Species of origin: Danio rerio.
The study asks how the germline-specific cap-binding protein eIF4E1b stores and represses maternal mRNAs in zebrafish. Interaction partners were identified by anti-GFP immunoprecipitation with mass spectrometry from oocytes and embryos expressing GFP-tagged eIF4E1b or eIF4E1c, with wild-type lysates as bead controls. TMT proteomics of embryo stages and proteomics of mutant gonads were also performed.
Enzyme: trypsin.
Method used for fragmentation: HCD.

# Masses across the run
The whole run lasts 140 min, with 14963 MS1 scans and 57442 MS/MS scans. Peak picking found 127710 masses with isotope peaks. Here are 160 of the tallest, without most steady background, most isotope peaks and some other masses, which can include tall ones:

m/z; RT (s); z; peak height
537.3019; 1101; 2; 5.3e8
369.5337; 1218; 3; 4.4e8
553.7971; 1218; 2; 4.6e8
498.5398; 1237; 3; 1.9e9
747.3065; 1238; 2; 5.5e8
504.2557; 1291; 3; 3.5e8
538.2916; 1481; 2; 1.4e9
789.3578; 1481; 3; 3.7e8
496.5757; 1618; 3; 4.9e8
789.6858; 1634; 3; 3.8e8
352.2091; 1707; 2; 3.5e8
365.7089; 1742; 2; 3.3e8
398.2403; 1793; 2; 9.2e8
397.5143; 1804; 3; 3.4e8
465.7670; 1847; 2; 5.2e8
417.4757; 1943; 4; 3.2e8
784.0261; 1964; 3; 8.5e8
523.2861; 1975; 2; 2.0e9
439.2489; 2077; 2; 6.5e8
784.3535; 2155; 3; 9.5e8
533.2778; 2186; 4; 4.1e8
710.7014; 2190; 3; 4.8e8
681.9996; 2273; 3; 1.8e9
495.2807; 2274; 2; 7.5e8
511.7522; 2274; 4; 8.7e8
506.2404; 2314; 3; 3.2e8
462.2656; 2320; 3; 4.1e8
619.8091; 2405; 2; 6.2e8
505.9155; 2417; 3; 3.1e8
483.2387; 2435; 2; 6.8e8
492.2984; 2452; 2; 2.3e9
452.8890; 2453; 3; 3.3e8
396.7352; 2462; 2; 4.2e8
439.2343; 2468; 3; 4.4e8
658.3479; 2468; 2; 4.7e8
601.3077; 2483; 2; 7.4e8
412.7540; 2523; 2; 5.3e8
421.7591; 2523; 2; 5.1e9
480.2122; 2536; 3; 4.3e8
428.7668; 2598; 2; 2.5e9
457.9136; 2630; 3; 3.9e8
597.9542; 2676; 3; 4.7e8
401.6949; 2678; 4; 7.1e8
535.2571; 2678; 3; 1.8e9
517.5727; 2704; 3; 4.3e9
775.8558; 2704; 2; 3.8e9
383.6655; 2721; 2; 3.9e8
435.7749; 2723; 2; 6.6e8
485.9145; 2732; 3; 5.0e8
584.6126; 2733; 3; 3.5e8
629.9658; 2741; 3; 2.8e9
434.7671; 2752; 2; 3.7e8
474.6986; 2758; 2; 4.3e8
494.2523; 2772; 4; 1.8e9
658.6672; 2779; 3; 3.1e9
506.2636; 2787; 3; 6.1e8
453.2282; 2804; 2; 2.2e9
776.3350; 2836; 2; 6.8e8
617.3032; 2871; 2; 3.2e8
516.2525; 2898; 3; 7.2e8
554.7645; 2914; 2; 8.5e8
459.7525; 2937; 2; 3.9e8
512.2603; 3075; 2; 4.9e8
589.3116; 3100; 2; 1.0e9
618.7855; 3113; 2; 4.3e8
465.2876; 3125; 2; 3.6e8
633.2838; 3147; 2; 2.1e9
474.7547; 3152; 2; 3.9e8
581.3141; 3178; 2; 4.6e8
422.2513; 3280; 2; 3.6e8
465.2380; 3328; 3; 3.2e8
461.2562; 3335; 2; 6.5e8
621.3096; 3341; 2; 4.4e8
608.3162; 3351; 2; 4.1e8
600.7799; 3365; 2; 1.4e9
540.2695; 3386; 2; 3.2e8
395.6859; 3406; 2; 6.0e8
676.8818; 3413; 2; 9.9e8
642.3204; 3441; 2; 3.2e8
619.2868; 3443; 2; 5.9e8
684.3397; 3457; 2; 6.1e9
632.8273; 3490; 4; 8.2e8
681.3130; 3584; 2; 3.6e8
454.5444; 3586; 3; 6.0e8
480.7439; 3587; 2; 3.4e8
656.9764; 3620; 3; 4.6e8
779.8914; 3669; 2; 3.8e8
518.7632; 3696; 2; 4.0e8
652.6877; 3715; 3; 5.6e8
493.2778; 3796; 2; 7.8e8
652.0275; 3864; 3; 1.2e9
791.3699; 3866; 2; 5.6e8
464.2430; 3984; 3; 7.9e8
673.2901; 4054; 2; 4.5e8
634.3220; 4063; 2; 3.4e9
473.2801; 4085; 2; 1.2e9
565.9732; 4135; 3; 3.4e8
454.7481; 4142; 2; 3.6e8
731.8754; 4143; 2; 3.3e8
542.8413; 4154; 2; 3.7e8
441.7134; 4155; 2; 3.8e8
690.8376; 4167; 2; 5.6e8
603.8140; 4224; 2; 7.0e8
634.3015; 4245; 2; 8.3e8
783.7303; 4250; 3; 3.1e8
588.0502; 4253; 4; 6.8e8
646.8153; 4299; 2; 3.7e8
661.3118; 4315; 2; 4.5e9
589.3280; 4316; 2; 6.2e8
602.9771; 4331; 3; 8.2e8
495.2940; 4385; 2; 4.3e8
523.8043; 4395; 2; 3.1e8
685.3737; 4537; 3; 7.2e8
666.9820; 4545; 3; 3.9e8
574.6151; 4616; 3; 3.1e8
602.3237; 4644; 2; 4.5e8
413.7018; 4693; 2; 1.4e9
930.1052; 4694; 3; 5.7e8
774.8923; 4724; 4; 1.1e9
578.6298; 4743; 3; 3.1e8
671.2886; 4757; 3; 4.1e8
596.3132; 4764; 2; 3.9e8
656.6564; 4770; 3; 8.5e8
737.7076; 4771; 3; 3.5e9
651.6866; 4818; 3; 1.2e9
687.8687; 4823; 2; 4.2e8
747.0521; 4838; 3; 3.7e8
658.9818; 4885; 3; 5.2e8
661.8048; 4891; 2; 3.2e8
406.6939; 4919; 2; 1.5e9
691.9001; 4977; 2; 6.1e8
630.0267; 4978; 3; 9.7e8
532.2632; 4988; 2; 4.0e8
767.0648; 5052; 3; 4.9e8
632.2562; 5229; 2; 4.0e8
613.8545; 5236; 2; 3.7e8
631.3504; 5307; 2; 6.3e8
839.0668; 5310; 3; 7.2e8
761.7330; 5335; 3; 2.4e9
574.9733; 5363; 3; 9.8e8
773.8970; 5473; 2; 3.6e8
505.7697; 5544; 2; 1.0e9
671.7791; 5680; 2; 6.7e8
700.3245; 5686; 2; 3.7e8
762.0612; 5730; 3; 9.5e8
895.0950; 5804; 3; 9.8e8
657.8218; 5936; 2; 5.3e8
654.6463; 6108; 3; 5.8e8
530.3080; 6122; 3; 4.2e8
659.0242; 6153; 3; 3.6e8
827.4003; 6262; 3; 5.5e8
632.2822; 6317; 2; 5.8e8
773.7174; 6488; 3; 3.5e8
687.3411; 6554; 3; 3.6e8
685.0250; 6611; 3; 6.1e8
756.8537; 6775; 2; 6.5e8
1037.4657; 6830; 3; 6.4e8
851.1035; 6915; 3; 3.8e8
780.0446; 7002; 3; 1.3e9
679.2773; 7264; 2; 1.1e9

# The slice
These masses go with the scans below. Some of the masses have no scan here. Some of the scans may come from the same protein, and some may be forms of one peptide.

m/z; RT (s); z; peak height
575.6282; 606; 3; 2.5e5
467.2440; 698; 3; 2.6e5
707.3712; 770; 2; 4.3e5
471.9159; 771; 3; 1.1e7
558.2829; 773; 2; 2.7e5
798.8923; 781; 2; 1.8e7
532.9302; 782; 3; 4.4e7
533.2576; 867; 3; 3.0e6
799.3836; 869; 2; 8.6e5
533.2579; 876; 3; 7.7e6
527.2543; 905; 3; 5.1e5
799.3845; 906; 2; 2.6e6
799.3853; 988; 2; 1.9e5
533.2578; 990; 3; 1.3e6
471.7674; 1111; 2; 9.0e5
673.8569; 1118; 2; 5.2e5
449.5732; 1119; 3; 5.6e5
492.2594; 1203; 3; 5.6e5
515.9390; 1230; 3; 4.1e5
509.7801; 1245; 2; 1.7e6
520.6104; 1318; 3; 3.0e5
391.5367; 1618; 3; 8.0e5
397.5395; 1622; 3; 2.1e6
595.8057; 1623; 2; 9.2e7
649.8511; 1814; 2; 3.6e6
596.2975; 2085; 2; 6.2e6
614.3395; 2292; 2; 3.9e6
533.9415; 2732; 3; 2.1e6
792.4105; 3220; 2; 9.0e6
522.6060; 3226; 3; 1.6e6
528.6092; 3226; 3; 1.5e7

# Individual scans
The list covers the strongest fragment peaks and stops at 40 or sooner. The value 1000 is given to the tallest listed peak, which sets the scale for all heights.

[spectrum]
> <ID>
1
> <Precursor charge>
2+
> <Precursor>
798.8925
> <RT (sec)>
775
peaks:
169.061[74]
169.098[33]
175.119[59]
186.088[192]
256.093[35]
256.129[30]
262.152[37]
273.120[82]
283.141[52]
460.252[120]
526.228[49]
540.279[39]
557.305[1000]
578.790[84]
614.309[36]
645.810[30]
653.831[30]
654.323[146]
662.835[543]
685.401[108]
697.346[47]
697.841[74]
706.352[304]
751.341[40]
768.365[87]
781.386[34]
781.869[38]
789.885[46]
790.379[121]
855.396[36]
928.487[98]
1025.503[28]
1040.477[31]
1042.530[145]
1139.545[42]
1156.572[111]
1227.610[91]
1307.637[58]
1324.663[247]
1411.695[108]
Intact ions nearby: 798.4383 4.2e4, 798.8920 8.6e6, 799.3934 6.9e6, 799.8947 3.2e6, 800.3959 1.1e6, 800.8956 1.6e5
Interpretation: GQSPANNENKPPTSR (99%)
Fragment ions:
b2-NH3 169.061
internal PA 169.098
y1 175.119
b2 186.088
b3-NH3 256.093
internal SPA 256.129
y2 262.152
b3 273.120
internal PAN 283.141
y4 460.252
internal PANNE 526.228
y5-NH3 540.279
y5 557.305
y10++ 578.790
y11++ 614.309
y12-H2O++ 653.831
y12-NH3++ 654.323
y12++ 662.835
y6 685.401
y13-H2O++ 697.346
y13-NH3++ 697.841
y13++ 706.352
prec-H2O++ 789.885
prec-NH3++ 790.379
y8 928.487
y9-NH3 1025.503
b10 1040.477
y9 1042.530
y10-NH3 1139.545
y10 1156.572
y11 1227.610
y12-NH3 1307.637
y12 1324.663
y13 1411.695

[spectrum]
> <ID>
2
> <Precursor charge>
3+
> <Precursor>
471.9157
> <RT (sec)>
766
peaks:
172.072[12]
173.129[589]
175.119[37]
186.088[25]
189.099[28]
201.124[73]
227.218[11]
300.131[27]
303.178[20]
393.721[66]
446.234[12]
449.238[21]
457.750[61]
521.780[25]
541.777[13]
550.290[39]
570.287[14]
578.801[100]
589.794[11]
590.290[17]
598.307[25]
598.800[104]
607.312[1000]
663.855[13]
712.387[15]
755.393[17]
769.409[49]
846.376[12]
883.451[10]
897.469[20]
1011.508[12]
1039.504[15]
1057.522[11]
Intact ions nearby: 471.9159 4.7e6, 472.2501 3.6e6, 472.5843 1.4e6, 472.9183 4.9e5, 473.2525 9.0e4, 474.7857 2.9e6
Interpretation: SLGGGQQGGAQR(+14.02)GAR (85%)
Fragment ions:
internal GGG 172.072
a2 173.129
y1 175.119
internal GQ 186.088
b2 201.124
internal GGGQ 300.131
y3 303.178
y8++ 393.721
y9-NH3++ 449.238
y9++ 457.750
y10++ 521.780
y11-NH3++ 541.777
y11++ 550.290
y12-NH3++ 570.287
y12++ 578.801
y13-NH3++ 598.800
y13++ 607.312
y14++ 663.855
y7-NH3 712.387
y8-NH3 769.409
y9-NH3 897.469

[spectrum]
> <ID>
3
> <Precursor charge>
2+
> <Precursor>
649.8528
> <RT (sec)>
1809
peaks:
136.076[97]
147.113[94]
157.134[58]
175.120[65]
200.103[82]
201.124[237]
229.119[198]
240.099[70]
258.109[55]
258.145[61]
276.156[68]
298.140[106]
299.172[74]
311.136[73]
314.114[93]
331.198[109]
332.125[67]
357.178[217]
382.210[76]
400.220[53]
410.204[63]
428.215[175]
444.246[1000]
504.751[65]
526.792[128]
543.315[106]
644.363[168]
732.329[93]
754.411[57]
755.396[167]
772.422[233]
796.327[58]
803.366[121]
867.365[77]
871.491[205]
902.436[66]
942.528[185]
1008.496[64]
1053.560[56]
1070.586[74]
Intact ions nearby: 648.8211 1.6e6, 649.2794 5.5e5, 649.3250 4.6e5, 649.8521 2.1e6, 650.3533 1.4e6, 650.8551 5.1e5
Interpretation: VEQAVQTVPAEK (99%)
Fragment ions:
y1 147.113
internal QA 200.103
a2 201.124
b2 229.119
internal EQ-H2O 240.099
internal EQ 258.109
y2-H2O 258.145
y2 276.156
internal PAE 298.140
internal QAV 299.172
b3 357.178
a4 400.220
b4-H2O 410.204
b4 428.215
y4 444.246
y10-H2O++ 526.792
y5 543.315
y6 644.363
y7-H2O 754.411
y7-NH3 755.396
y7 772.422
y8 871.491
y9 942.528
y10-NH3 1053.560
y10 1070.586

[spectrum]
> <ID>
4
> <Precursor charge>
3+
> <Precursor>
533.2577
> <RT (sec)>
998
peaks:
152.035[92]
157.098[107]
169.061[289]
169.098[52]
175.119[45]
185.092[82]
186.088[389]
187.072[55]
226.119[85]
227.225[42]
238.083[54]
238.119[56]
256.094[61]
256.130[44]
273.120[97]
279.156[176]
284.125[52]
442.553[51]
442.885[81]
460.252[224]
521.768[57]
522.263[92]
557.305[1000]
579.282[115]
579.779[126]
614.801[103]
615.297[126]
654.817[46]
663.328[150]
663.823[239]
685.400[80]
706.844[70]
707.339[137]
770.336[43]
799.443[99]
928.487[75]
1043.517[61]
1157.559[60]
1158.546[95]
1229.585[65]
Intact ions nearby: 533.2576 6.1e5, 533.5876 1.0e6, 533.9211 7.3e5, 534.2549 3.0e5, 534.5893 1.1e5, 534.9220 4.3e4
Relative to scan 1, this peptide measures about 0.98 Da heavier. Recurring here: that scan's b2, b3, y1, y4, y5, y6 and y8. Moved by the same mass, divided by the ion's charge: that scan's y9 to 1043.517, y10 to 1157.559, y10++ to 579.282, y11++ to 614.801, y12++ to 663.328.
Interpretation: GQSPANN(+0.98)ENKPPTSR (85%) / GQSPAN(+0.98)NENKPPTSR (15%)
Fragment ions (best match):
internal SP-CO 157.098
b2-NH3 169.061
internal PA 169.098
y1 175.119
internal SP 185.092
b2 186.088
internal SPA-H2O 238.119
b3-NH3 256.094
internal SPA 256.130
b3 273.120
y5++ 279.156
y12+++ 442.553
y12+++ M+1 442.885
y4 460.252
y9++ 522.263
y5 557.305
y10++ 579.282
y10++ M+1 579.779
y11++ 614.801
y11++ M+1 615.297
y12-NH3++ 654.817
y12++ 663.328
y6 685.400
y13++ 706.844
y7 799.443
y8 928.487
y9 1043.517
y10 1157.559

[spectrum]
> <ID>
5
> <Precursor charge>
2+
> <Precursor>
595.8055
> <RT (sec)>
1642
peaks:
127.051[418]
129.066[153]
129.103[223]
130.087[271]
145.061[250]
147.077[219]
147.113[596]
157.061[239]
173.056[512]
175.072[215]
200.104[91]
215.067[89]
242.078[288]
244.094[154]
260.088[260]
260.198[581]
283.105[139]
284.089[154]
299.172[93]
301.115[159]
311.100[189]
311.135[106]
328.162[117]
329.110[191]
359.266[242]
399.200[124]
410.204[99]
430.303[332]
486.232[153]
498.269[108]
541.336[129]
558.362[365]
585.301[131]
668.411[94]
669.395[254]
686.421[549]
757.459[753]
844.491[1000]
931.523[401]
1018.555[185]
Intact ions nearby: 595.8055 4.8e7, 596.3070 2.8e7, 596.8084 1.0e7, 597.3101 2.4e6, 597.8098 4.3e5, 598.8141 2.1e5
Interpretation: GDSSSAQQAVLK (99%)
Fragment ions:
y1-H2O 129.103
y1-NH3 130.087
a2 145.061
internal SS-CO 147.077
y1 147.113
internal SS-H2O 157.061
b2 173.056
internal SS 175.072
internal AQ 200.104
b3-H2O 242.078
b3 260.088
y2 260.198
internal QAV 299.172
internal AQQ 328.162
b4-H2O 329.110
y3 359.266
internal AQQA 399.200
y4 430.303
y5-NH3 541.336
y5 558.362
y6-NH3 669.395
y6 686.421
y7 757.459
y8 844.491
y9 931.523
y10 1018.555

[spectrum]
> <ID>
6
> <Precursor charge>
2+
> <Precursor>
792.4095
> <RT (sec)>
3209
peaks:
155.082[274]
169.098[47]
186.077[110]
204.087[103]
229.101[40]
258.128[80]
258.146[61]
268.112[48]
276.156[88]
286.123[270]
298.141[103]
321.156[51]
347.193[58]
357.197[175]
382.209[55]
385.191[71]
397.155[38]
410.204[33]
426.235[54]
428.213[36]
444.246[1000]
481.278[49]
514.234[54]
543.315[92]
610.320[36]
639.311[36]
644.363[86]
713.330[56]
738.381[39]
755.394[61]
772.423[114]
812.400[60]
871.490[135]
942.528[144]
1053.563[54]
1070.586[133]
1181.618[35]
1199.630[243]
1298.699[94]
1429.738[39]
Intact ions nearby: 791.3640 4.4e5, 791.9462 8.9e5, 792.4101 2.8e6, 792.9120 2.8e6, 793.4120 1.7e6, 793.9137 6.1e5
Against scan 3, this peptide measures about 285.11 Da heavier. Shared peaks include scan 3's y2, y4, y5, y6, y7, y8, y9 and y10. Moved by the same mass: that scan's b2 to 514.234 (b5 here), b4 to 713.330 (b7 here).
Interpretation: GPMVEQAVQTVPAEK (99%)
Fragment ions:
b2 155.082
internal PA 169.098
internal PM 229.101
a3 258.128
y2-H2O 258.146
b3-H2O 268.112
y2 276.156
b3 286.123
internal PAE 298.141
y3 347.193
a4 357.197
b4 385.191
y4-H2O 426.235
internal VEQA 428.213
y4 444.246
b5 514.234
y5 543.315
y6 644.363
b7 713.330
y7-NH3 755.394
y7 772.423
b8 812.400
y8 871.490
y9 942.528
y10-NH3 1053.563
y10 1070.586
y11-H2O 1181.618
y11 1199.630
y12 1298.699
y13 1429.738

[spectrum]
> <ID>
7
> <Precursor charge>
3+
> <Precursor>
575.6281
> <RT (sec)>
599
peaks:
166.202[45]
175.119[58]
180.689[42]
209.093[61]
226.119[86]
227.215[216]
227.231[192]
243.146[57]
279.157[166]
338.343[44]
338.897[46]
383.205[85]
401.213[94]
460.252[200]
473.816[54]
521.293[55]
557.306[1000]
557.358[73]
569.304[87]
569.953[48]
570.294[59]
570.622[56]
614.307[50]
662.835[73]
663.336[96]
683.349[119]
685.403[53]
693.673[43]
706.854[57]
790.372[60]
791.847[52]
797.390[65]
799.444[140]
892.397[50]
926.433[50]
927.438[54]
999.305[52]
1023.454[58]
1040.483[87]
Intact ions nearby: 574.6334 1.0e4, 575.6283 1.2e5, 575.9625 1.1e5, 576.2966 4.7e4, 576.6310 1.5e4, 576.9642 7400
Relative to scan 1, the neutral mass is about 128.09 Da heavier. Recurring here: scan 1's y1, y4, y5, y6, y11++ and y12++. Moved by the same mass: scan 1's b3 to 401.213 (b4 here).
Interpretation: KGQSPANNENKPPTSR (99%)
Fragment ions:
y1 175.119
internal NK 243.146
y5++ 279.157
b4-H2O 383.205
b4 401.213
y4 460.252
y5 557.306
b6 569.304
prec-NH3+++ 569.953
y11++ 614.307
y12++ 662.835
y12++ M+1 663.336
b7 683.349
y6 685.403
y15-NH3++ 790.372
b8 797.390
y7 799.444
b9 926.433
b9 M+1 927.438
b10-NH3 1023.454
b10 1040.483

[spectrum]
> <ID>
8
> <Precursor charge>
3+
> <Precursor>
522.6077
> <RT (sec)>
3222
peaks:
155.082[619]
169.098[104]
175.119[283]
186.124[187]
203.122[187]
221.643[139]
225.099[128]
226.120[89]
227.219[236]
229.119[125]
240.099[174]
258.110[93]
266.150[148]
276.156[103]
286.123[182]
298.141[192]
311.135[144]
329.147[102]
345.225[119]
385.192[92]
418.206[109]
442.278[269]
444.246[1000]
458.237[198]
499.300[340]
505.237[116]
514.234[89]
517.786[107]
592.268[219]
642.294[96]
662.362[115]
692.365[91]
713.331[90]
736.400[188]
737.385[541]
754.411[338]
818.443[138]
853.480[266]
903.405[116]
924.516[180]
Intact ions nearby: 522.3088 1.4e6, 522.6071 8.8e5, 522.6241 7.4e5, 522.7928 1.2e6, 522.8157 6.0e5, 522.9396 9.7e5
Relative to scan 6, the neutral mass is about 18.00 Da lighter. Recurring here: that scan's b2, b3, b4, b5, b7, y2 and y4. Shifted by that mass: that scan's y7 to 754.411, y8 to 853.480, y9 to 924.516.
Interpretation: GPMVEQAVQT(-18.01)VPAEK (85%)
Fragment ions:
b2 155.082
internal PA 169.098
internal VE 229.119
internal EQ-H2O 240.099
internal EQ 258.110
y2 276.156
b3 286.123
internal PAE 298.141
internal EQA-H2O 311.135
internal EQA 329.147
b4 385.192
y4 444.246
b5 514.234
y10-H2O++ 517.786
b6 642.294
b7 713.331
y7-H2O 736.400
y7-NH3 737.385
y7 754.411
y8 853.480
y9 924.516

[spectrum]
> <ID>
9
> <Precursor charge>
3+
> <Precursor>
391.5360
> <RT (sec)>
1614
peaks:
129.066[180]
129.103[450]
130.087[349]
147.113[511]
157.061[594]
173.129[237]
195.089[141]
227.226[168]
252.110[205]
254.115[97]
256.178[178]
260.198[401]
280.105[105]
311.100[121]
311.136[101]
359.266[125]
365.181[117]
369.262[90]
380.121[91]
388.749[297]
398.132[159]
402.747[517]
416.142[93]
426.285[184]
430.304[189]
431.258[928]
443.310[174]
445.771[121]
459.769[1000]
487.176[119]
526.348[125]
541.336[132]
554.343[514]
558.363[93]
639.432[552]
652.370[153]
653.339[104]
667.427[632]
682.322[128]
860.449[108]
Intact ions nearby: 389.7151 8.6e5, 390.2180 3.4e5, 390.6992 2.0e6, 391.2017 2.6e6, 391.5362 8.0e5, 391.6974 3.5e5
Interpretation: GDS(-18.01)SSAQQAVLK (30%) / GDSS(-18.01)SAQQAVLK (30%) / GD(-18.01)SSSAQQAVLK (25%)
Fragment ions (best match):
y1-H2O 129.103
y1-NH3 130.087
y1 147.113
y2 260.198
b4-H2O 311.100
y3 359.266
b5-H2O 398.132
b5 416.142
y4 430.304
b6 487.176
y5-NH3 541.336
y5 558.363

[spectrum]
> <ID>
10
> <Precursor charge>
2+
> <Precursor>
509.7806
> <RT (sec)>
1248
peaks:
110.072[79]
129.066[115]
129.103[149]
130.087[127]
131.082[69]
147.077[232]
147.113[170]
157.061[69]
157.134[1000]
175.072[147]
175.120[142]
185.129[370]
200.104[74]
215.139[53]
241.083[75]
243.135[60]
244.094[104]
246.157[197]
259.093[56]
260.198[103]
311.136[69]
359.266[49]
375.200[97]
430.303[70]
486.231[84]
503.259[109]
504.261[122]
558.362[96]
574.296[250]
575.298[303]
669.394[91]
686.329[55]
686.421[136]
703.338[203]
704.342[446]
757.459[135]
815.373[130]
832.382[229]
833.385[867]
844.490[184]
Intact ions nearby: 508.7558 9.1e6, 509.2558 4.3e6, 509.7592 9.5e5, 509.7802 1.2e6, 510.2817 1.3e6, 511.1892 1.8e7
Relative to scan 5, this peptide measures about 172.05 Da lighter. Shared peaks include scan 5's y1, y2, y3, y4, y5, y6, y7 and y8.
Interpretation: SSSAQQAVLK (99%)
Fragment ions:
y1-H2O 129.103
y1-NH3 130.087
a2 147.077
y1 147.113
b2-H2O 157.061
b2 175.072
b3-H2O 244.094
y2 260.198
y3 359.266
y4 430.303
y5 558.362
y6-NH3 669.394
y6 686.421
y7 757.459
y8 844.490

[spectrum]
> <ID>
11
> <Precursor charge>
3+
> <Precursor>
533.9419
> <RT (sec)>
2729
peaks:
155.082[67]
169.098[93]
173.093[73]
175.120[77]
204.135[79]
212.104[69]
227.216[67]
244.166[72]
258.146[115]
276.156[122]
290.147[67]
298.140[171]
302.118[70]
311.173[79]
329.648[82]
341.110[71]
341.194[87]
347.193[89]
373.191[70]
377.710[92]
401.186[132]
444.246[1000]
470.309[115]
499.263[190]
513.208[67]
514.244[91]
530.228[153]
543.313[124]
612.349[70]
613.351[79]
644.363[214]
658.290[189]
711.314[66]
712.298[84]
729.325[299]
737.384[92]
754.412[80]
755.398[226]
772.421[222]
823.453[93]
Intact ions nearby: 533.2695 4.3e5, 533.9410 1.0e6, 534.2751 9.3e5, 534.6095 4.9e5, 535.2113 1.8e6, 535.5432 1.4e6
Compared with scan 6, the neutral mass is about 16.00 Da heavier. Shared peaks include that scan's b2, y2, y3, y4, y5, y6 and y7. Shifted by that mass: scan 6's b3 to 302.118, b4 to 401.186, b5 to 530.228, b7 to 729.325.
Interpretation: GPM(+15.99)VEQAVQTVPAEK (99%)
Fragment ions:
b2 155.082
internal PA 169.098
y2-H2O 258.146
y2 276.156
internal PAE 298.140
b3 302.118
y3 347.193
a4 373.191
y7-H2O++ 377.710
b4 401.186
y4 444.246
b5 530.228
y5 543.313
y6 644.363
b6 658.290
b7-H2O 711.314
b7-NH3 712.298
b7 729.325
y7-H2O 754.412
y7-NH3 755.398
y7 772.421

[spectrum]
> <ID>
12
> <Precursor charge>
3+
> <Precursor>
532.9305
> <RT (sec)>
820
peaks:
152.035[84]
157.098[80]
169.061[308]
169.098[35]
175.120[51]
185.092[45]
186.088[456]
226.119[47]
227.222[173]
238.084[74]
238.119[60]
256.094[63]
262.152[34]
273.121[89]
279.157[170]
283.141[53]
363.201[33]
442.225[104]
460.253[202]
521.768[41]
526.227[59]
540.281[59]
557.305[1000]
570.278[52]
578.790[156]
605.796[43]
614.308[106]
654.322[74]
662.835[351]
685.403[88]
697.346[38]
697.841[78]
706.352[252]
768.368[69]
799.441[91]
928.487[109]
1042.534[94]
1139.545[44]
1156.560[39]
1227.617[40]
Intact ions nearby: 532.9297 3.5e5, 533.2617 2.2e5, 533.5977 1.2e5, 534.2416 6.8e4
The same neutral mass as scan 1, at another charge. The peaks in common include that scan's y6, y8, y9, y10++, y11, y11++, y12++ and y13++.
Interpretation: GQSPANNENKPPTSR (99%)
Fragment ions:
internal SP-CO 157.098
b2-NH3 169.061
internal PA 169.098
y1 175.120
internal SP 185.092
b2 186.088
b3-NH3 256.094
y2 262.152
b3 273.121
y5++ 279.157
internal PAN 283.141
y3 363.201
y12+++ 442.225
y4 460.253
y9++ 521.768
internal PANNE 526.227
y5-NH3 540.281
y5 557.305
y10-NH3++ 570.278
y10++ 578.790
y11-NH3++ 605.796
y11++ 614.308
y12-NH3++ 654.322
y12++ 662.835
y6 685.403
y13-H2O++ 697.346
y13-NH3++ 697.841
y13++ 706.352
y7 799.441
y8 928.487
y9 1042.534
y10-NH3 1139.545
y11 1227.617

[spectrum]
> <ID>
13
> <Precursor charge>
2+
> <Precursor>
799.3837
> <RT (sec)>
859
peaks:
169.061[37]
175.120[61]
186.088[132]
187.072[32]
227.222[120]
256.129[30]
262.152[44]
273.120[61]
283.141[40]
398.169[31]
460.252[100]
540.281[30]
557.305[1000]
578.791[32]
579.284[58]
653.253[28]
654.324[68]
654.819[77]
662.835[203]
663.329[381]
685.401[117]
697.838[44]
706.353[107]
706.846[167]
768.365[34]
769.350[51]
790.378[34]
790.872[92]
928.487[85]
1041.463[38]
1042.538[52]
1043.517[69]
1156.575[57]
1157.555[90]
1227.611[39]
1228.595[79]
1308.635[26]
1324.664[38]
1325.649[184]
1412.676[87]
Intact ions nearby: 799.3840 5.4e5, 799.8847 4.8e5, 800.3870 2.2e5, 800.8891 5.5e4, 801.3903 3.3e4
Same neutral mass as scan 4, in a different charge state, but 2 min earlier. Shared peaks include that scan's y5, y6, y8, y9, y10, y10++, y12++ and y13++.
Interpretation: GQSPANN(+0.98)ENKPPTSR (85%) / GQSPAN(+0.98)NENKPPTSR (15%)
Fragment ions (best match):
b2-NH3 169.061
y1 175.120
b2 186.088
internal SPA 256.129
y2 262.152
b3 273.120
internal PAN 283.141
internal PANN(+0.98) 398.169
y4 460.252
y5-NH3 540.281
y5 557.305
y10++ 579.284
b7-NH3 653.253
y12-H2O++ 654.324
y12-NH3++ 654.819
y12++ 663.329
y6 685.401
y13-H2O++ 697.838
y13++ 706.846
prec-H2O++ 790.378
prec-NH3++ 790.872
y8 928.487
b10 1041.463
y9 1043.517
y10 1157.555
y11 1228.595
y12 1325.649
y13 1412.676

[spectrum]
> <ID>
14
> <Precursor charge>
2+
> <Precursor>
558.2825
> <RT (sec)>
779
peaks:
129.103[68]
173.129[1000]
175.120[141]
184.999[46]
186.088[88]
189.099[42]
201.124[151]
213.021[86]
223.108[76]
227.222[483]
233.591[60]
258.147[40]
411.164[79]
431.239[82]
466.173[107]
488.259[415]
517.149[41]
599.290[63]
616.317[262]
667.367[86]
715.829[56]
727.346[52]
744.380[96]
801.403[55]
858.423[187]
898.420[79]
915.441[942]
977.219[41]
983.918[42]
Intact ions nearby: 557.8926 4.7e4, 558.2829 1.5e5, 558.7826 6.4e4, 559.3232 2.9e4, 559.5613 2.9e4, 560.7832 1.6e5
Interpretation: SLGGGQQGGAQR (99%)
Fragment ions:
a2 173.129
y1 175.120
internal GQ 186.088
b2 201.124
b3 258.147
y4 431.239
y5 488.259
y6-NH3 599.290
y6 616.317
y7-NH3 727.346
y7 744.380
y8 801.403
y9 858.423
y10-NH3 898.420
y10 915.441

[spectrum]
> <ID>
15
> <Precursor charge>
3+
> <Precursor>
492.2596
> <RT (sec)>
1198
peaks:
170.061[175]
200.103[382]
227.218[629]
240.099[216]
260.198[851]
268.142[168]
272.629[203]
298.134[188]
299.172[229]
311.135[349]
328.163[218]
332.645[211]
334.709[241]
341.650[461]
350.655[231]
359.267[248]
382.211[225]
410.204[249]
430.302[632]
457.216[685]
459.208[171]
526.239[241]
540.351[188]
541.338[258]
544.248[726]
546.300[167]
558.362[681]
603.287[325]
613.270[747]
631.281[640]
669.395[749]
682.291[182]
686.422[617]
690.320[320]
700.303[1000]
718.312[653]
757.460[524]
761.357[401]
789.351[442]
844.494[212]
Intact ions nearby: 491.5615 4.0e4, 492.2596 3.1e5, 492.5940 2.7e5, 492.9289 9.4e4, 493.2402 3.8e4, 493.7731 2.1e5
Compared with scan 5, this peptide measures about 284.16 Da heavier. Shared peaks include that scan's y2, y3, y4, y5, y6, y7 and y8. Shifted by that mass: that scan's b2 to 457.216 (b4 here), b3 to 544.248 (b5 here).
Interpretation: QRGDSSSAQQAVLK (95%)
Fragment ions:
internal AQ 200.103
y2 260.198
b2-NH3 268.142
b5++ 272.629
internal QAV 299.172
internal AQQ 328.163
b7-H2O++ 350.655
y3 359.267
y4 430.302
b4 457.216
b9++ 459.208
b5-H2O 526.239
y5-NH3 541.338
b5 544.248
y5 558.362
a6 603.287
b6-H2O 613.270
b6 631.281
y6-NH3 669.395
y6 686.422
a7 690.320
b7-H2O 700.303
b7 718.312
y7 757.460
a8 761.357
b8 789.351
y8 844.494

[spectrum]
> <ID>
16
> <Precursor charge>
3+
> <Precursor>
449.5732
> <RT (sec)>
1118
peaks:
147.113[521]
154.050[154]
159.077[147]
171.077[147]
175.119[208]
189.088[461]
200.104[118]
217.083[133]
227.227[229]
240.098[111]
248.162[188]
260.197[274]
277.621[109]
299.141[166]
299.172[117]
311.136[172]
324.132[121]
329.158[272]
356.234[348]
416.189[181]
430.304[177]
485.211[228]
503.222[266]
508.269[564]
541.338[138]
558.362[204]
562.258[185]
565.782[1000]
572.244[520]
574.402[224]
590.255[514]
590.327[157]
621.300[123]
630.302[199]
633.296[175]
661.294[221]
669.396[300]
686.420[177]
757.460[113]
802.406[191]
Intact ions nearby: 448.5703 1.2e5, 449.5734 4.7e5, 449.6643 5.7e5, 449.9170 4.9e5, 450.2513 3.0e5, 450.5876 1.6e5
Compared with scan 15, this peptide measures about 128.06 Da lighter. Shared peaks include scan 15's y2, y4, y5, y6 and y7. Moved by the same mass: scan 15's b4 to 329.158 (b3 here), b5 to 416.189 (b4 here), b6 to 503.222 (b5 here), b7 to 590.255 (b6 here), b8 to 661.294 (b7 here).
Interpretation: RGDSSSAQQAVLK (99%)
Fragment ions:
y1 147.113
internal SA 159.077
internal AQ 200.104
y2 260.197
internal QAV 299.172
b3 329.158
b4 416.189
y4 430.304
b5-H2O 485.211
b5 503.222
y5-NH3 541.338
y5 558.362
a6 562.258
b6-H2O 572.244
b6 590.255
a7 633.296
b7 661.294
y6-NH3 669.396
y6 686.420
y7 757.460

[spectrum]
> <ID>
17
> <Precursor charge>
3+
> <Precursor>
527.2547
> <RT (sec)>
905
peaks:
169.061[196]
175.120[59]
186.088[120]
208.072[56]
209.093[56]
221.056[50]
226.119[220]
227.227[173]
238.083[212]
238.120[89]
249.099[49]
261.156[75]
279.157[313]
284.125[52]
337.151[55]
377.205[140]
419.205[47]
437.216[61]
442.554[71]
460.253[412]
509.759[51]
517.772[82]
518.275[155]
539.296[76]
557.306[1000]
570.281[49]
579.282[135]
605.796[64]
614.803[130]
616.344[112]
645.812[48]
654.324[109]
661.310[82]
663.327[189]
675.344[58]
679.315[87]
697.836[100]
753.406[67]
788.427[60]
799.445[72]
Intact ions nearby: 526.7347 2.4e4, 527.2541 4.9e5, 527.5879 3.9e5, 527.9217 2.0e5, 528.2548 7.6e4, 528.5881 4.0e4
Interpretation: GQSPANN(-17.03)ENKPPTSR (35%) / GQSPAN(-17.03)NENKPPTSR (35%)
Fragment ions (best match):
b2-NH3 169.061
y1 175.120
b2 186.088
y5++ 279.157
y4 460.253
y5-H2O 539.296
y5 557.306
y10++ 570.281
y11++ 605.796
y12-NH3++ 645.812
y12++ 654.324
y13++ 697.836
y7 799.445

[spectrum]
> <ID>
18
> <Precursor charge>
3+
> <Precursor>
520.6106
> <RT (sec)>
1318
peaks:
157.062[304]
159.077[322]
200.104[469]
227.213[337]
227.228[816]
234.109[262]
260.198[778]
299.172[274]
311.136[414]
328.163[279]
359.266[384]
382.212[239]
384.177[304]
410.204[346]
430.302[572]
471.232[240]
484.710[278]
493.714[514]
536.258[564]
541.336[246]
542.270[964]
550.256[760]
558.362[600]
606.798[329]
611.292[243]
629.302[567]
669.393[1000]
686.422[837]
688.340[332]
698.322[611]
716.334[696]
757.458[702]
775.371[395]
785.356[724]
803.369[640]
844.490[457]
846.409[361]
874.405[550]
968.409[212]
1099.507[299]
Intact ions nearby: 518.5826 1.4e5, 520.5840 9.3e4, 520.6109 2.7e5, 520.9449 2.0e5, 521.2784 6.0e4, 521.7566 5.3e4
Compared with scan 15, the neutral mass is about 85.05 Da heavier. Recurring here: scan 15's y2, y3, y4, y5, y6, y7 and y8. Shifted by that mass: that scan's b4 to 542.270 (b5 here), b5 to 629.302 (b6 here), b6 to 716.334 (b7 here), b7 to 803.369 (b8 here), b8 to 874.405 (b9 here).
Interpretation: AQR(+14.02)GDSSSAQQAVLK (60%) / AQRGD(+14.02)SSSAQQAVLK (30%)
Fragment ions (best match):
internal SA 159.077
b2 200.104
y2 260.198
internal QAV 299.172
internal AQQ 328.163
y3 359.266
y4 430.302
internal QR(+14.02)GD 471.232
y5-NH3 541.336
b5 542.270
y5 558.362
b6-H2O 611.292
b6 629.302
y6-NH3 669.393
y6 686.422
a7 688.340
b7-H2O 698.322
b7 716.334
y7 757.458
a8 775.371
b8-H2O 785.356
b8 803.369
y8 844.490
a9 846.409
b9 874.405

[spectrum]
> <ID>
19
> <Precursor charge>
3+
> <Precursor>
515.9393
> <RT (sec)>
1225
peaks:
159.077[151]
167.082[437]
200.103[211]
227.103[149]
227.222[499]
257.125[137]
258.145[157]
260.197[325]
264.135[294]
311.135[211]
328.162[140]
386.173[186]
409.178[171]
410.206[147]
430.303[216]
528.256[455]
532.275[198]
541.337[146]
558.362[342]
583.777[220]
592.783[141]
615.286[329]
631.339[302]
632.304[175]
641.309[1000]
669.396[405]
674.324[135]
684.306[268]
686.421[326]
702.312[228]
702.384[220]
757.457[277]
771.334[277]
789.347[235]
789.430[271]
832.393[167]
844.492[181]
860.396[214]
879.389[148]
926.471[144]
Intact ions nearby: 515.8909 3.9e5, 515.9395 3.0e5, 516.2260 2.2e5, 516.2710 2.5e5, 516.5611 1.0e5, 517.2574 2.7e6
Relative to scan 15, this peptide measures about 71.04 Da heavier. Shared peaks include scan 15's y2, y4, y5, y6, y7 and y8. Shifted by that mass: that scan's b4 to 528.256 (b5 here), b5 to 615.286 (b6 here), b6 to 702.312 (b7 here), b7 to 789.347 (b8 here).
Interpretation: AQRGDSSSAQQAVLK (99%)
Fragment ions:
internal SA 159.077
b2 200.103
internal QQ 257.125
y2 260.197
internal AQQ 328.162
b8-H2O++ 386.173
y4 430.303
b5 528.256
y5-NH3 541.337
y5 558.362
b6 615.286
y6-NH3 669.396
a7 674.324
b7-H2O 684.306
y6 686.421
b7 702.312
y7 757.457
b8-H2O 771.334
b8 789.347
y8 844.492

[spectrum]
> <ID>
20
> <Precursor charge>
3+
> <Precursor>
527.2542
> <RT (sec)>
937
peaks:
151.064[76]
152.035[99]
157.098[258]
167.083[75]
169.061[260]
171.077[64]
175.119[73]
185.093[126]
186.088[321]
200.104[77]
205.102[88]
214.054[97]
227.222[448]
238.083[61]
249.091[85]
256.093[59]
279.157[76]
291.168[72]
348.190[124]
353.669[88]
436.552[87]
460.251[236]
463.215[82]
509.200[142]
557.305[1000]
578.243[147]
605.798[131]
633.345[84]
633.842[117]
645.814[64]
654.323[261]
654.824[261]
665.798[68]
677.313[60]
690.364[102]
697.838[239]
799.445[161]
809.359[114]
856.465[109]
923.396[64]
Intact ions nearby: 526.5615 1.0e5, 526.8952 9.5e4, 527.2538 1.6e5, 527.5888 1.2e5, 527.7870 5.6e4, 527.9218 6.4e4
Interpretation: GQSPAN(-17.03)NENKPPTSR (35%) / GQSPANN(-17.03)ENKPPTSR (35%)
Fragment ions (best match):
internal SP-CO 157.098
internal SP-H2O 167.083
b2-NH3 169.061
y1 175.119
internal SP 185.093
b2 186.088
b3-NH3 256.093
y5++ 279.157
y12+++ 436.552
y4 460.251
internal PAN(-17.03)NE 509.200
y5 557.305
y11++ 605.798
y12-NH3++ 645.814
y12++ 654.323
y12++ M+1 654.824
y13++ 697.838
y7 799.445

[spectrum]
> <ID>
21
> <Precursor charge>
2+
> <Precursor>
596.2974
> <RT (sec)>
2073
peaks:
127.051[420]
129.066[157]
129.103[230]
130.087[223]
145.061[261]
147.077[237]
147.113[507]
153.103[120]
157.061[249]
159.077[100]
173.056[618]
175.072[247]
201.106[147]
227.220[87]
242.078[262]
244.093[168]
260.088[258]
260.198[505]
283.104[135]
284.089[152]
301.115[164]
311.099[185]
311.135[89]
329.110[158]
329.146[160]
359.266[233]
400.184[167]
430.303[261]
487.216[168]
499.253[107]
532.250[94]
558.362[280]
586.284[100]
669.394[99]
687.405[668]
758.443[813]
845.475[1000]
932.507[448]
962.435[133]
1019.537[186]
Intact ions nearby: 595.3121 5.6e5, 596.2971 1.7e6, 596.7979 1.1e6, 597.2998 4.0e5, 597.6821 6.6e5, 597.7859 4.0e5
Against scan 5, this peptide measures about 0.98 Da heavier. The peaks in common include that scan's b2, b3, y1, y2, y3, y4 and y5. Moved by the same mass: scan 5's y6 to 687.405, y7 to 758.443, y8 to 845.475, y9 to 932.507, y10 to 1019.537.
Interpretation: GDSSSAQ(+0.98)QAVLK (98%)
Fragment ions:
y1-H2O 129.103
y1-NH3 130.087
a2 145.061
internal SS-CO 147.077
y1 147.113
internal SS-H2O 157.061
internal SA 159.077
b2 173.056
internal SS 175.072
b3-H2O 242.078
b3 260.088
y2 260.198
b4-H2O 329.110
internal AQ(+0.98)Q 329.146
y3 359.266
internal AQ(+0.98)QA 400.184
y4 430.303
y5 558.362
y6 687.405
y7 758.443
y8 845.475
y9 932.507
y10 1019.537

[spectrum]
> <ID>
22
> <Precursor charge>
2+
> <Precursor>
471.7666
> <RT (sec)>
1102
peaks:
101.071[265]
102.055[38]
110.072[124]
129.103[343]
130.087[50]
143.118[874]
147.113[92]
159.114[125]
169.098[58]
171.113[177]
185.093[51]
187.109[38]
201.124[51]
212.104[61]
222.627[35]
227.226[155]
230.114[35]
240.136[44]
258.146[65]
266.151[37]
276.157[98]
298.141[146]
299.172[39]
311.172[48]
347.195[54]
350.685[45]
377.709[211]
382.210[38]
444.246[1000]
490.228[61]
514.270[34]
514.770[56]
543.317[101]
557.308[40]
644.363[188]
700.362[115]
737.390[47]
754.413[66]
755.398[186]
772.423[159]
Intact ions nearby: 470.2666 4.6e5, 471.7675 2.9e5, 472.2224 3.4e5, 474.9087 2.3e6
Against scan 3, this peptide measures about 356.17 Da lighter. Shared peaks include scan 3's y1, y2, y4, y5, y6 and y7.
Interpretation: AVQTVPAEK (99%)
Fragment ions:
imm(Q) 101.071
imm(E) 102.055
y1-H2O 129.103
y1-NH3 130.087
a2 143.118
y1 147.113
internal PA 169.098
b2 171.113
internal TV 201.124
internal QT-H2O 212.104
y4++ 222.627
internal QT 230.114
y2-H2O 258.146
y2 276.157
internal PAE 298.141
b3 299.172
y3 347.195
y7-H2O++ 377.709
b4-H2O 382.210
y4 444.246
y5 543.317
y6 644.363
y7-H2O 754.413
y7-NH3 755.398
y7 772.423

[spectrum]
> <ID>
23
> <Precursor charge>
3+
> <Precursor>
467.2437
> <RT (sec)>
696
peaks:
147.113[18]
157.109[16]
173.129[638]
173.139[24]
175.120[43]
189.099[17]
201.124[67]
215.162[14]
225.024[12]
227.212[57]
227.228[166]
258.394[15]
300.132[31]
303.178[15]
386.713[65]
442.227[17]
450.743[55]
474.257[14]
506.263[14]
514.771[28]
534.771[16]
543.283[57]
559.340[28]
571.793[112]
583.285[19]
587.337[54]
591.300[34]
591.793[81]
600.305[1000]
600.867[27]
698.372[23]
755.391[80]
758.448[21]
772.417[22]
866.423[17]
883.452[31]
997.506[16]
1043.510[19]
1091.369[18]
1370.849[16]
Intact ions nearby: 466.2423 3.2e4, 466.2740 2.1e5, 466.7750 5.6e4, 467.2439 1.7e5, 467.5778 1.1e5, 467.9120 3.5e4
Against scan 2, this peptide measures about 14.02 Da lighter. Recurring here: scan 2's b2, y1 and y3. Moved by the same mass, divided by the ion's charge: scan 2's y8++ to 386.713, y9++ to 450.743, y10++ to 514.771, y11++ to 543.283, y12++ to 571.793.
Interpretation: SLGGGQQGGAQRGAR (99%)
Fragment ions:
y1-H2O 157.109
a2 173.129
y1 175.120
b2 201.124
internal GGGQ 300.132
y3 303.178
y8++ 386.713
y9-NH3++ 442.227
y9++ 450.743
y10-NH3++ 506.263
y10++ 514.771
y11-NH3++ 534.771
y11++ 543.283
y12++ 571.793
y5 587.337
y13-NH3++ 591.793
y13++ 600.305
y7-NH3 698.372
y8-NH3 755.391
y8 772.417
y9-NH3 883.452

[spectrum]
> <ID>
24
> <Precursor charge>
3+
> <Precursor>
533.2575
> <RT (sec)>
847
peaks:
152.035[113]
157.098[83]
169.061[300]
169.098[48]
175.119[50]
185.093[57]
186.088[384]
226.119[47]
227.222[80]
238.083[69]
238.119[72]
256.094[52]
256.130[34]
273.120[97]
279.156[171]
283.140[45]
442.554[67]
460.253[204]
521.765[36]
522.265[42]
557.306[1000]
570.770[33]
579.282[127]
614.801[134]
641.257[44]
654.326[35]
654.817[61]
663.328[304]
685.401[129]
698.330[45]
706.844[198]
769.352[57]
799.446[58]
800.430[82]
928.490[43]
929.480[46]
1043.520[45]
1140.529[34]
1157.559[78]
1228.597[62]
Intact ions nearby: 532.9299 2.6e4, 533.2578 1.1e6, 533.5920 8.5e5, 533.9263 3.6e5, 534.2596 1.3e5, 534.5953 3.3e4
The same precursor as scan 4, but 3 min earlier. Shared peaks include that scan's y9, y9++, y10, y10++, y11++, y12++, y12+++ and y13++.
Interpretation: GQSPANN(+0.98)ENKPPTSR (55%) / GQSPANNEN(+0.98)KPPTSR (40%) / GQSPAN(+0.98)NENKPPTSR (5%)
Fragment ions (best match):
internal SP-CO 157.098
b2-NH3 169.061
internal PA 169.098
y1 175.119
internal SP 185.093
b2 186.088
internal SPA-H2O 238.119
b3-NH3 256.094
internal SPA 256.130
b3 273.120
y5++ 279.156
internal PAN 283.140
y12+++ 442.554
y4 460.253
y9++ 522.265
y5 557.306
y10-NH3++ 570.770
y10++ 579.282
y11++ 614.801
internal PANN(+0.98)EN 641.257
y12-H2O++ 654.326
y12-NH3++ 654.817
y12++ 663.328
y6 685.401
y13-NH3++ 698.330
y13++ 706.844
y7 799.446
y8 928.490
y9 1043.520
y10-NH3 1140.529
y10 1157.559
y11 1228.597

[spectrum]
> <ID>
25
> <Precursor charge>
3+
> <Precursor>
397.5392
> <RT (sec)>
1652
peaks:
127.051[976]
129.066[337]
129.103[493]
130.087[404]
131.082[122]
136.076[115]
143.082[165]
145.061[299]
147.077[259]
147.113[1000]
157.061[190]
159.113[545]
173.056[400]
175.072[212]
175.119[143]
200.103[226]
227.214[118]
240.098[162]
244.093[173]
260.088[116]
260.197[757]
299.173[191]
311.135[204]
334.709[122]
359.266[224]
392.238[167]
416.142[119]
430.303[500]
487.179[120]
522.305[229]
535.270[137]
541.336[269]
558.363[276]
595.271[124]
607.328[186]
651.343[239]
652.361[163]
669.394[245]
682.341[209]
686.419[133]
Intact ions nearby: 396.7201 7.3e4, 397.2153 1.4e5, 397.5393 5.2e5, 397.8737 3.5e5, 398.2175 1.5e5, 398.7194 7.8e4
Same neutral mass as scan 5, in a different charge state and at about the same time. Recurring here: scan 5's b2, b3, y1, y2, y3, y4, y5 and y6.
Interpretation: GDSSSAQQAVLK (99%)
Fragment ions:
y1-H2O 129.103
y1-NH3 130.087
a2 145.061
internal SS-CO 147.077
y1 147.113
internal SS-H2O 157.061
b2 173.056
internal SS 175.072
internal AQ 200.103
b3 260.088
y2 260.197
internal QAV 299.173
y3 359.266
b5-H2O 416.142
y4 430.303
b6-H2O 487.179
y5-NH3 541.336
y5 558.363
y6-NH3 669.394
y6 686.419

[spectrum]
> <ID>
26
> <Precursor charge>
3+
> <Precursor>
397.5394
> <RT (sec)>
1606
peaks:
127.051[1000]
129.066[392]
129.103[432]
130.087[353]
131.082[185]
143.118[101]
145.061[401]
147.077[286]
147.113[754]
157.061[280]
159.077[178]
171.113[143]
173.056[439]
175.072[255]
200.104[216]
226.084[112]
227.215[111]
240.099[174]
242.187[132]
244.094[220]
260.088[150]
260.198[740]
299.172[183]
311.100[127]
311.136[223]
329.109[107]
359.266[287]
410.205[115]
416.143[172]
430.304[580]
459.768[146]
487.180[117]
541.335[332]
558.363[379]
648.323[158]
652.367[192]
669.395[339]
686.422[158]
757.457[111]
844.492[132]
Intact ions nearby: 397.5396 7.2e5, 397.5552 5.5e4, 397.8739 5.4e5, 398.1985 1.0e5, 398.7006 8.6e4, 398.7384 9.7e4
The same neutral mass as scan 5, at another charge. The peaks in common include that scan's y1, y2, y3, y4, y5, y6, y7 and y8.
Interpretation: GDSSSAQQAVLK (99%)
Fragment ions:
y1-H2O 129.103
y1-NH3 130.087
internal SA-CO 131.082
internal AV-CO 143.118
a2 145.061
internal SS-CO 147.077
y1 147.113
internal SS-H2O 157.061
internal SA 159.077
internal AV 171.113
b2 173.056
internal SS 175.072
internal AQ 200.104
y2-H2O 242.187
b3 260.088
y2 260.198
internal QAV 299.172
b4-H2O 329.109
y3 359.266
b5-H2O 416.143
y4 430.304
b6-H2O 487.180
y5-NH3 541.335
y5 558.363
y6-NH3 669.395
y6 686.422
y7 757.457
y8 844.492

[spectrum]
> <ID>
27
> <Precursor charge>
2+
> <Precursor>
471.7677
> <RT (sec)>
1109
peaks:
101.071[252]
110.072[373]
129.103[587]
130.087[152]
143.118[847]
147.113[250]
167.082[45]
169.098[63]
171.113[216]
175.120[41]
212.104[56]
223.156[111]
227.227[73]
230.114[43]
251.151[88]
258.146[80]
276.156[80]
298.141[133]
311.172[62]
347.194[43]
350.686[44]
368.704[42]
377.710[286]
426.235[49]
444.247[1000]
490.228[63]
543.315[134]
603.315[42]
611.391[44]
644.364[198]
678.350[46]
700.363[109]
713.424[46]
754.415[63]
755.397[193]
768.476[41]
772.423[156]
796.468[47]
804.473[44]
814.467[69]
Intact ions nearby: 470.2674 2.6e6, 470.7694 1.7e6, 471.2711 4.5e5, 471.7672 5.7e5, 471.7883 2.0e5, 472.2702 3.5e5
The same precursor as scan 22 and at about the same time. Shared peaks include scan 22's b2, y1, y2, y3, y4, y5, y6 and y7.
Interpretation: AVQTVPAEK (99%)
Fragment ions:
imm(Q) 101.071
y1-H2O 129.103
y1-NH3 130.087
a2 143.118
y1 147.113
internal PA 169.098
b2 171.113
internal QT-H2O 212.104
internal QT 230.114
y2-H2O 258.146
y2 276.156
internal PAE 298.141
y3 347.194
y7-H2O++ 377.710
y4-H2O 426.235
y4 444.247
y5 543.315
y6 644.364
y7-H2O 754.415
y7-NH3 755.397
y7 772.423

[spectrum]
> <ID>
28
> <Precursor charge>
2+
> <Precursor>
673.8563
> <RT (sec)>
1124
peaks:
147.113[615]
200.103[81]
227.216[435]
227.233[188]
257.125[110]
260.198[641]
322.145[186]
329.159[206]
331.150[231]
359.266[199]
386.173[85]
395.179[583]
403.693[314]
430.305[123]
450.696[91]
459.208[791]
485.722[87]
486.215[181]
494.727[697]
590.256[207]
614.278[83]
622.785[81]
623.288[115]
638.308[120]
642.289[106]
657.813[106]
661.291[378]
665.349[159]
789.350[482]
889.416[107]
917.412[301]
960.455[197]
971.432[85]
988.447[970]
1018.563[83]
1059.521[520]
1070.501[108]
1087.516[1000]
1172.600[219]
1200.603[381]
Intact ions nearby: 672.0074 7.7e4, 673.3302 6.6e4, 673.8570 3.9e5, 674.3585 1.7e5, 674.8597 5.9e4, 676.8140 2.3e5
The same neutral mass as scan 16, at another charge and at about the same time. Recurring here: scan 16's b3, b6, b7, y1, y2 and y4.
Interpretation: RGDSSSAQQAVLK (99%)
Fragment ions:
y1 147.113
internal AQ 200.103
internal QQ 257.125
y2 260.198
b7-H2O++ 322.145
b3 329.159
b7++ 331.150
y3 359.266
b8-H2O++ 386.173
b8++ 395.179
y4 430.305
b9-NH3++ 450.696
b9++ 459.208
b10-H2O++ 485.722
b10-NH3++ 486.215
b10++ 494.727
b6 590.256
b7 661.291
prec-NH3++ 665.349
b8 789.350
a9 889.416
b9 917.412
a10 960.455
b10 988.447
y10 1018.563
a11 1059.521
b11 1087.516
y12-H2O 1172.600
b12 1200.603

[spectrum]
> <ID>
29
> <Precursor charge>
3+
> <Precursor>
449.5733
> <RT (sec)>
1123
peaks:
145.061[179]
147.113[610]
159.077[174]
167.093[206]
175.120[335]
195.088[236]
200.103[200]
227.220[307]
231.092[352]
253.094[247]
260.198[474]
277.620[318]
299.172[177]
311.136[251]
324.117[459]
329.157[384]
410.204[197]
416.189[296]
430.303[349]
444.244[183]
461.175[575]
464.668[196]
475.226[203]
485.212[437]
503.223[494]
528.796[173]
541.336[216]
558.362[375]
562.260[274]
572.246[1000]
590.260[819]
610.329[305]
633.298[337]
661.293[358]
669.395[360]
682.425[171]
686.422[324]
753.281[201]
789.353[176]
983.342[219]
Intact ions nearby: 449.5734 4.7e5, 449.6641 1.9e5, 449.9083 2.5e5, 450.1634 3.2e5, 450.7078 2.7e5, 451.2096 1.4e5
Same neutral mass as scan 28, at another charge and at about the same time. Recurring here: that scan's b3, b6, b7, b8, y1, y2 and y4.
Interpretation: RGDSSSAQQAVLK (99%)
Fragment ions:
y1 147.113
internal SA 159.077
internal AQ 200.103
y2 260.198
internal QAV 299.172
b3 329.157
b4 416.189
y4 430.303
a5 475.226
b5-H2O 485.212
b5 503.223
y5-NH3 541.336
y5 558.362
a6 562.260
b6-H2O 572.246
b6 590.260
a7 633.298
b7 661.293
y6-NH3 669.395
y6 686.422
b8 789.353

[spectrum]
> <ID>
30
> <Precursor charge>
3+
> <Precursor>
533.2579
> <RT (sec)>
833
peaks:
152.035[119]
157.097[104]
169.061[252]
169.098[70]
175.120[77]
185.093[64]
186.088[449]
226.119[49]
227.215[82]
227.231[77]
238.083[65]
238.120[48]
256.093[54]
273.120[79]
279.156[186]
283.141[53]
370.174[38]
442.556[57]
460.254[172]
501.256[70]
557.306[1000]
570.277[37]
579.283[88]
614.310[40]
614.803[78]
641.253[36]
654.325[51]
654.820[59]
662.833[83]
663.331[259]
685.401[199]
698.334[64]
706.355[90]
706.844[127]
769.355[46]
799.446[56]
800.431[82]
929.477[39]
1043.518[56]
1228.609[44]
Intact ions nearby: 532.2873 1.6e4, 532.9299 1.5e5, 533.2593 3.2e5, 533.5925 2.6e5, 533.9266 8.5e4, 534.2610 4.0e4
Same precursor as scan 4, but 3 min earlier. A modification may sit on another residue here, which would move the fragments between the two sites. Shared peaks include that scan's y5++, y6, y9, y10++, y11++, y12++, y12+++ and y13++.
Interpretation: GQSPANNEN(+0.98)KPPTSR (60%) / GQSPANN(+0.98)ENKPPTSR (35%)
Fragment ions (best match):
internal SP-CO 157.097
b2-NH3 169.061
internal PA 169.098
y1 175.120
internal SP 185.093
b2 186.088
b3-NH3 256.093
b3 273.120
y5++ 279.156
internal PAN 283.141
b4 370.174
y12+++ 442.556
y4 460.254
y5 557.306
y10-H2O++ 570.277
y10++ 579.283
y11++ 614.803
internal PANNEN(+0.98) 641.253
y12-H2O++ 654.325
y12-NH3++ 654.820
y12++ 663.331
y6 685.401
y13-NH3++ 698.334
y13++ 706.844
y7 800.431
y8 929.477
y9 1043.518

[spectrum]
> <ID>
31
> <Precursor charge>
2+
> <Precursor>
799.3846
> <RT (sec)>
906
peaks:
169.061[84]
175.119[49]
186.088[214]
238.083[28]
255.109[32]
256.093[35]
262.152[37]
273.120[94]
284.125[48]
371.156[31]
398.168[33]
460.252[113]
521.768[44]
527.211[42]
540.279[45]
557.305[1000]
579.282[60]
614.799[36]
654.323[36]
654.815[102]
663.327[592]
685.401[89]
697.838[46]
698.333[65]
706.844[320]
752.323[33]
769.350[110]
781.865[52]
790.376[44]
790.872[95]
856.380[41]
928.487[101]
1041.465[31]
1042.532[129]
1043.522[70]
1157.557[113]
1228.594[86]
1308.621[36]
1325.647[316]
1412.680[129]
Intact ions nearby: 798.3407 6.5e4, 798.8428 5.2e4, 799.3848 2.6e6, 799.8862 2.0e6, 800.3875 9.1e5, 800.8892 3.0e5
The same precursor as scan 13. A modification may sit on another residue here, which would move the fragments between the two sites. Shared peaks include scan 13's y8, y10, y10++, y11, y12, y12++, y13 and y13++.
Interpretation: GQSPAN(+0.98)NENKPPTSR (98%)
Fragment ions:
b2-NH3 169.061
y1 175.119
b2 186.088
b3-H2O 255.109
b3-NH3 256.093
y2 262.152
b3 273.120
internal PAN(+0.98) 284.125
internal SPAN(+0.98) 371.156
internal PAN(+0.98)N 398.168
y4 460.252
y9++ 521.768
internal PAN(+0.98)NE 527.211
y5-NH3 540.279
y5 557.305
y10++ 579.282
y11++ 614.799
y12-H2O++ 654.323
y12-NH3++ 654.815
y12++ 663.327
y6 685.401
y13-H2O++ 697.838
y13-NH3++ 698.333
y13++ 706.844
prec-H2O++ 790.376
prec-NH3++ 790.872
y8 928.487
b10 1041.465
y9 1042.532
y10 1157.557
y11 1228.594
y12-NH3 1308.621
y12 1325.647
y13 1412.680

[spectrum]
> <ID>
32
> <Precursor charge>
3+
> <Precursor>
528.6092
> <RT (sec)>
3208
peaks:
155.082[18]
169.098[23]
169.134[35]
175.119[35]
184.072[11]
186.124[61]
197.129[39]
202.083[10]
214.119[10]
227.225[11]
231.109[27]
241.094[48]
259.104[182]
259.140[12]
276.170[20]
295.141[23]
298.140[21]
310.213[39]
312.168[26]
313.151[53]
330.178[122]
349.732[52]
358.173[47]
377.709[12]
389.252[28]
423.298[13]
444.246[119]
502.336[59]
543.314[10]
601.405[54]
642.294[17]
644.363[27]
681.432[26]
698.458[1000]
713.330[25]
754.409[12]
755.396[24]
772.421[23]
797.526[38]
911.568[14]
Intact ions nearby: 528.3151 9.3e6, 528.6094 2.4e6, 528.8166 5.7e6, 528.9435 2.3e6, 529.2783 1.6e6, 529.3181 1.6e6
Same neutral mass as scan 6, in a different charge state and at about the same time. Recurring here: that scan's b2, b7, y4, y5, y6 and y7.
Interpretation: GPMVEQAVQTVPAEK (90%)
Fragment ions:
b2 155.082
y7-H2O++ 377.709
y4 444.246
y5 543.314
b6 642.294
y6 644.363
b7 713.330
y7-H2O 754.409
y7-NH3 755.396
y7 772.421
Looks chimeric with: GSNVPVLITR, charge 2, m/z 528.32; its peaks: y1 175.119, b3 259.104, b4 358.173, y3 389.252, y4 502.336, y5 601.405, y6 698.458, y7 797.526, y8 911.568

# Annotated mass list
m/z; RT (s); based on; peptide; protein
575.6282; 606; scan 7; KGQSPANNENKPPTSR; lsm14b
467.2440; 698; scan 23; SLGGGQQGGAQRGAR; lsm14b
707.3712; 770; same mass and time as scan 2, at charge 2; SLGGGQQGGAQR(+14.02)GAR; lsm14b
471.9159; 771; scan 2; SLGGGQQGGAQR(+14.02)GAR; lsm14b
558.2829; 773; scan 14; SLGGGQQGGAQR; lsm14b
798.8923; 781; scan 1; GQSPANNENKPPTSR; lsm14b
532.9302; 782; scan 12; GQSPANNENKPPTSR; lsm14b
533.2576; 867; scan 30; GQSPANNEN(+0.98)KPPTSR (site uncertain); lsm14b
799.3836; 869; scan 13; GQSPANN(+0.98)ENKPPTSR (site uncertain); lsm14b
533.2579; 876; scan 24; GQSPANN(+0.98)ENKPPTSR (site uncertain); lsm14b
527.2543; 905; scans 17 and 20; GQSPAN(-17.03)NENKPPTSR (only a guess); lsm14b, if the peptide is right
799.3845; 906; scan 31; GQSPAN(+0.98)NENKPPTSR; lsm14b
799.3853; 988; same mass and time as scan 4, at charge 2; GQSPANN(+0.98)ENKPPTSR (site uncertain); lsm14b
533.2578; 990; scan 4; GQSPANN(+0.98)ENKPPTSR (site uncertain); lsm14b
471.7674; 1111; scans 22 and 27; AVQTVPAEK; lsm14b
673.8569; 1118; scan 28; RGDSSSAQQAVLK; lsm14b
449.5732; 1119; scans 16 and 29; RGDSSSAQQAVLK; lsm14b
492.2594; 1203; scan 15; QRGDSSSAQQAVLK; lsm14b
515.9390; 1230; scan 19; AQRGDSSSAQQAVLK; lsm14b
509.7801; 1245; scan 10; SSSAQQAVLK; lsm14b
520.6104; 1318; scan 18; AQR(+14.02)GDSSSAQQAVLK (site uncertain); lsm14b
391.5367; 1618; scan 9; GDS(-18.01)SSAQQAVLK (site uncertain); lsm14b
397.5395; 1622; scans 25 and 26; GDSSSAQQAVLK; lsm14b
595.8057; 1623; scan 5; GDSSSAQQAVLK; lsm14b
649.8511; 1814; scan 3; VEQAVQTVPAEK; lsm14b
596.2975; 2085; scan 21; GDSSSAQ(+0.98)QAVLK; lsm14b
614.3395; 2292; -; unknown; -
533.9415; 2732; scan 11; GPM(+15.99)VEQAVQTVPAEK; lsm14b
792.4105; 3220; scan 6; GPMVEQAVQTVPAEK; lsm14b
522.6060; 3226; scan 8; GPMVEQAVQT(-18.01)VPAEK; lsm14b
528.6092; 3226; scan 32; GPMVEQAVQTVPAEK; lsm14b

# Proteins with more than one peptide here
- Scans 1, 2, 3, 4, 5, 6, 7, 8, 9, 10, 11, 12, 13, 14, 15, 16, 18, 19, 21, 22, 23, 24, 25, 26, 27, 28, 29, 30, 31 and 32: 12 peptides of Zgc:55673 protein (lsm14b, A8E580). These scans cover residues 150-164 and 174-218 of its 380 residues. Scans 17 and 20 may belong here too.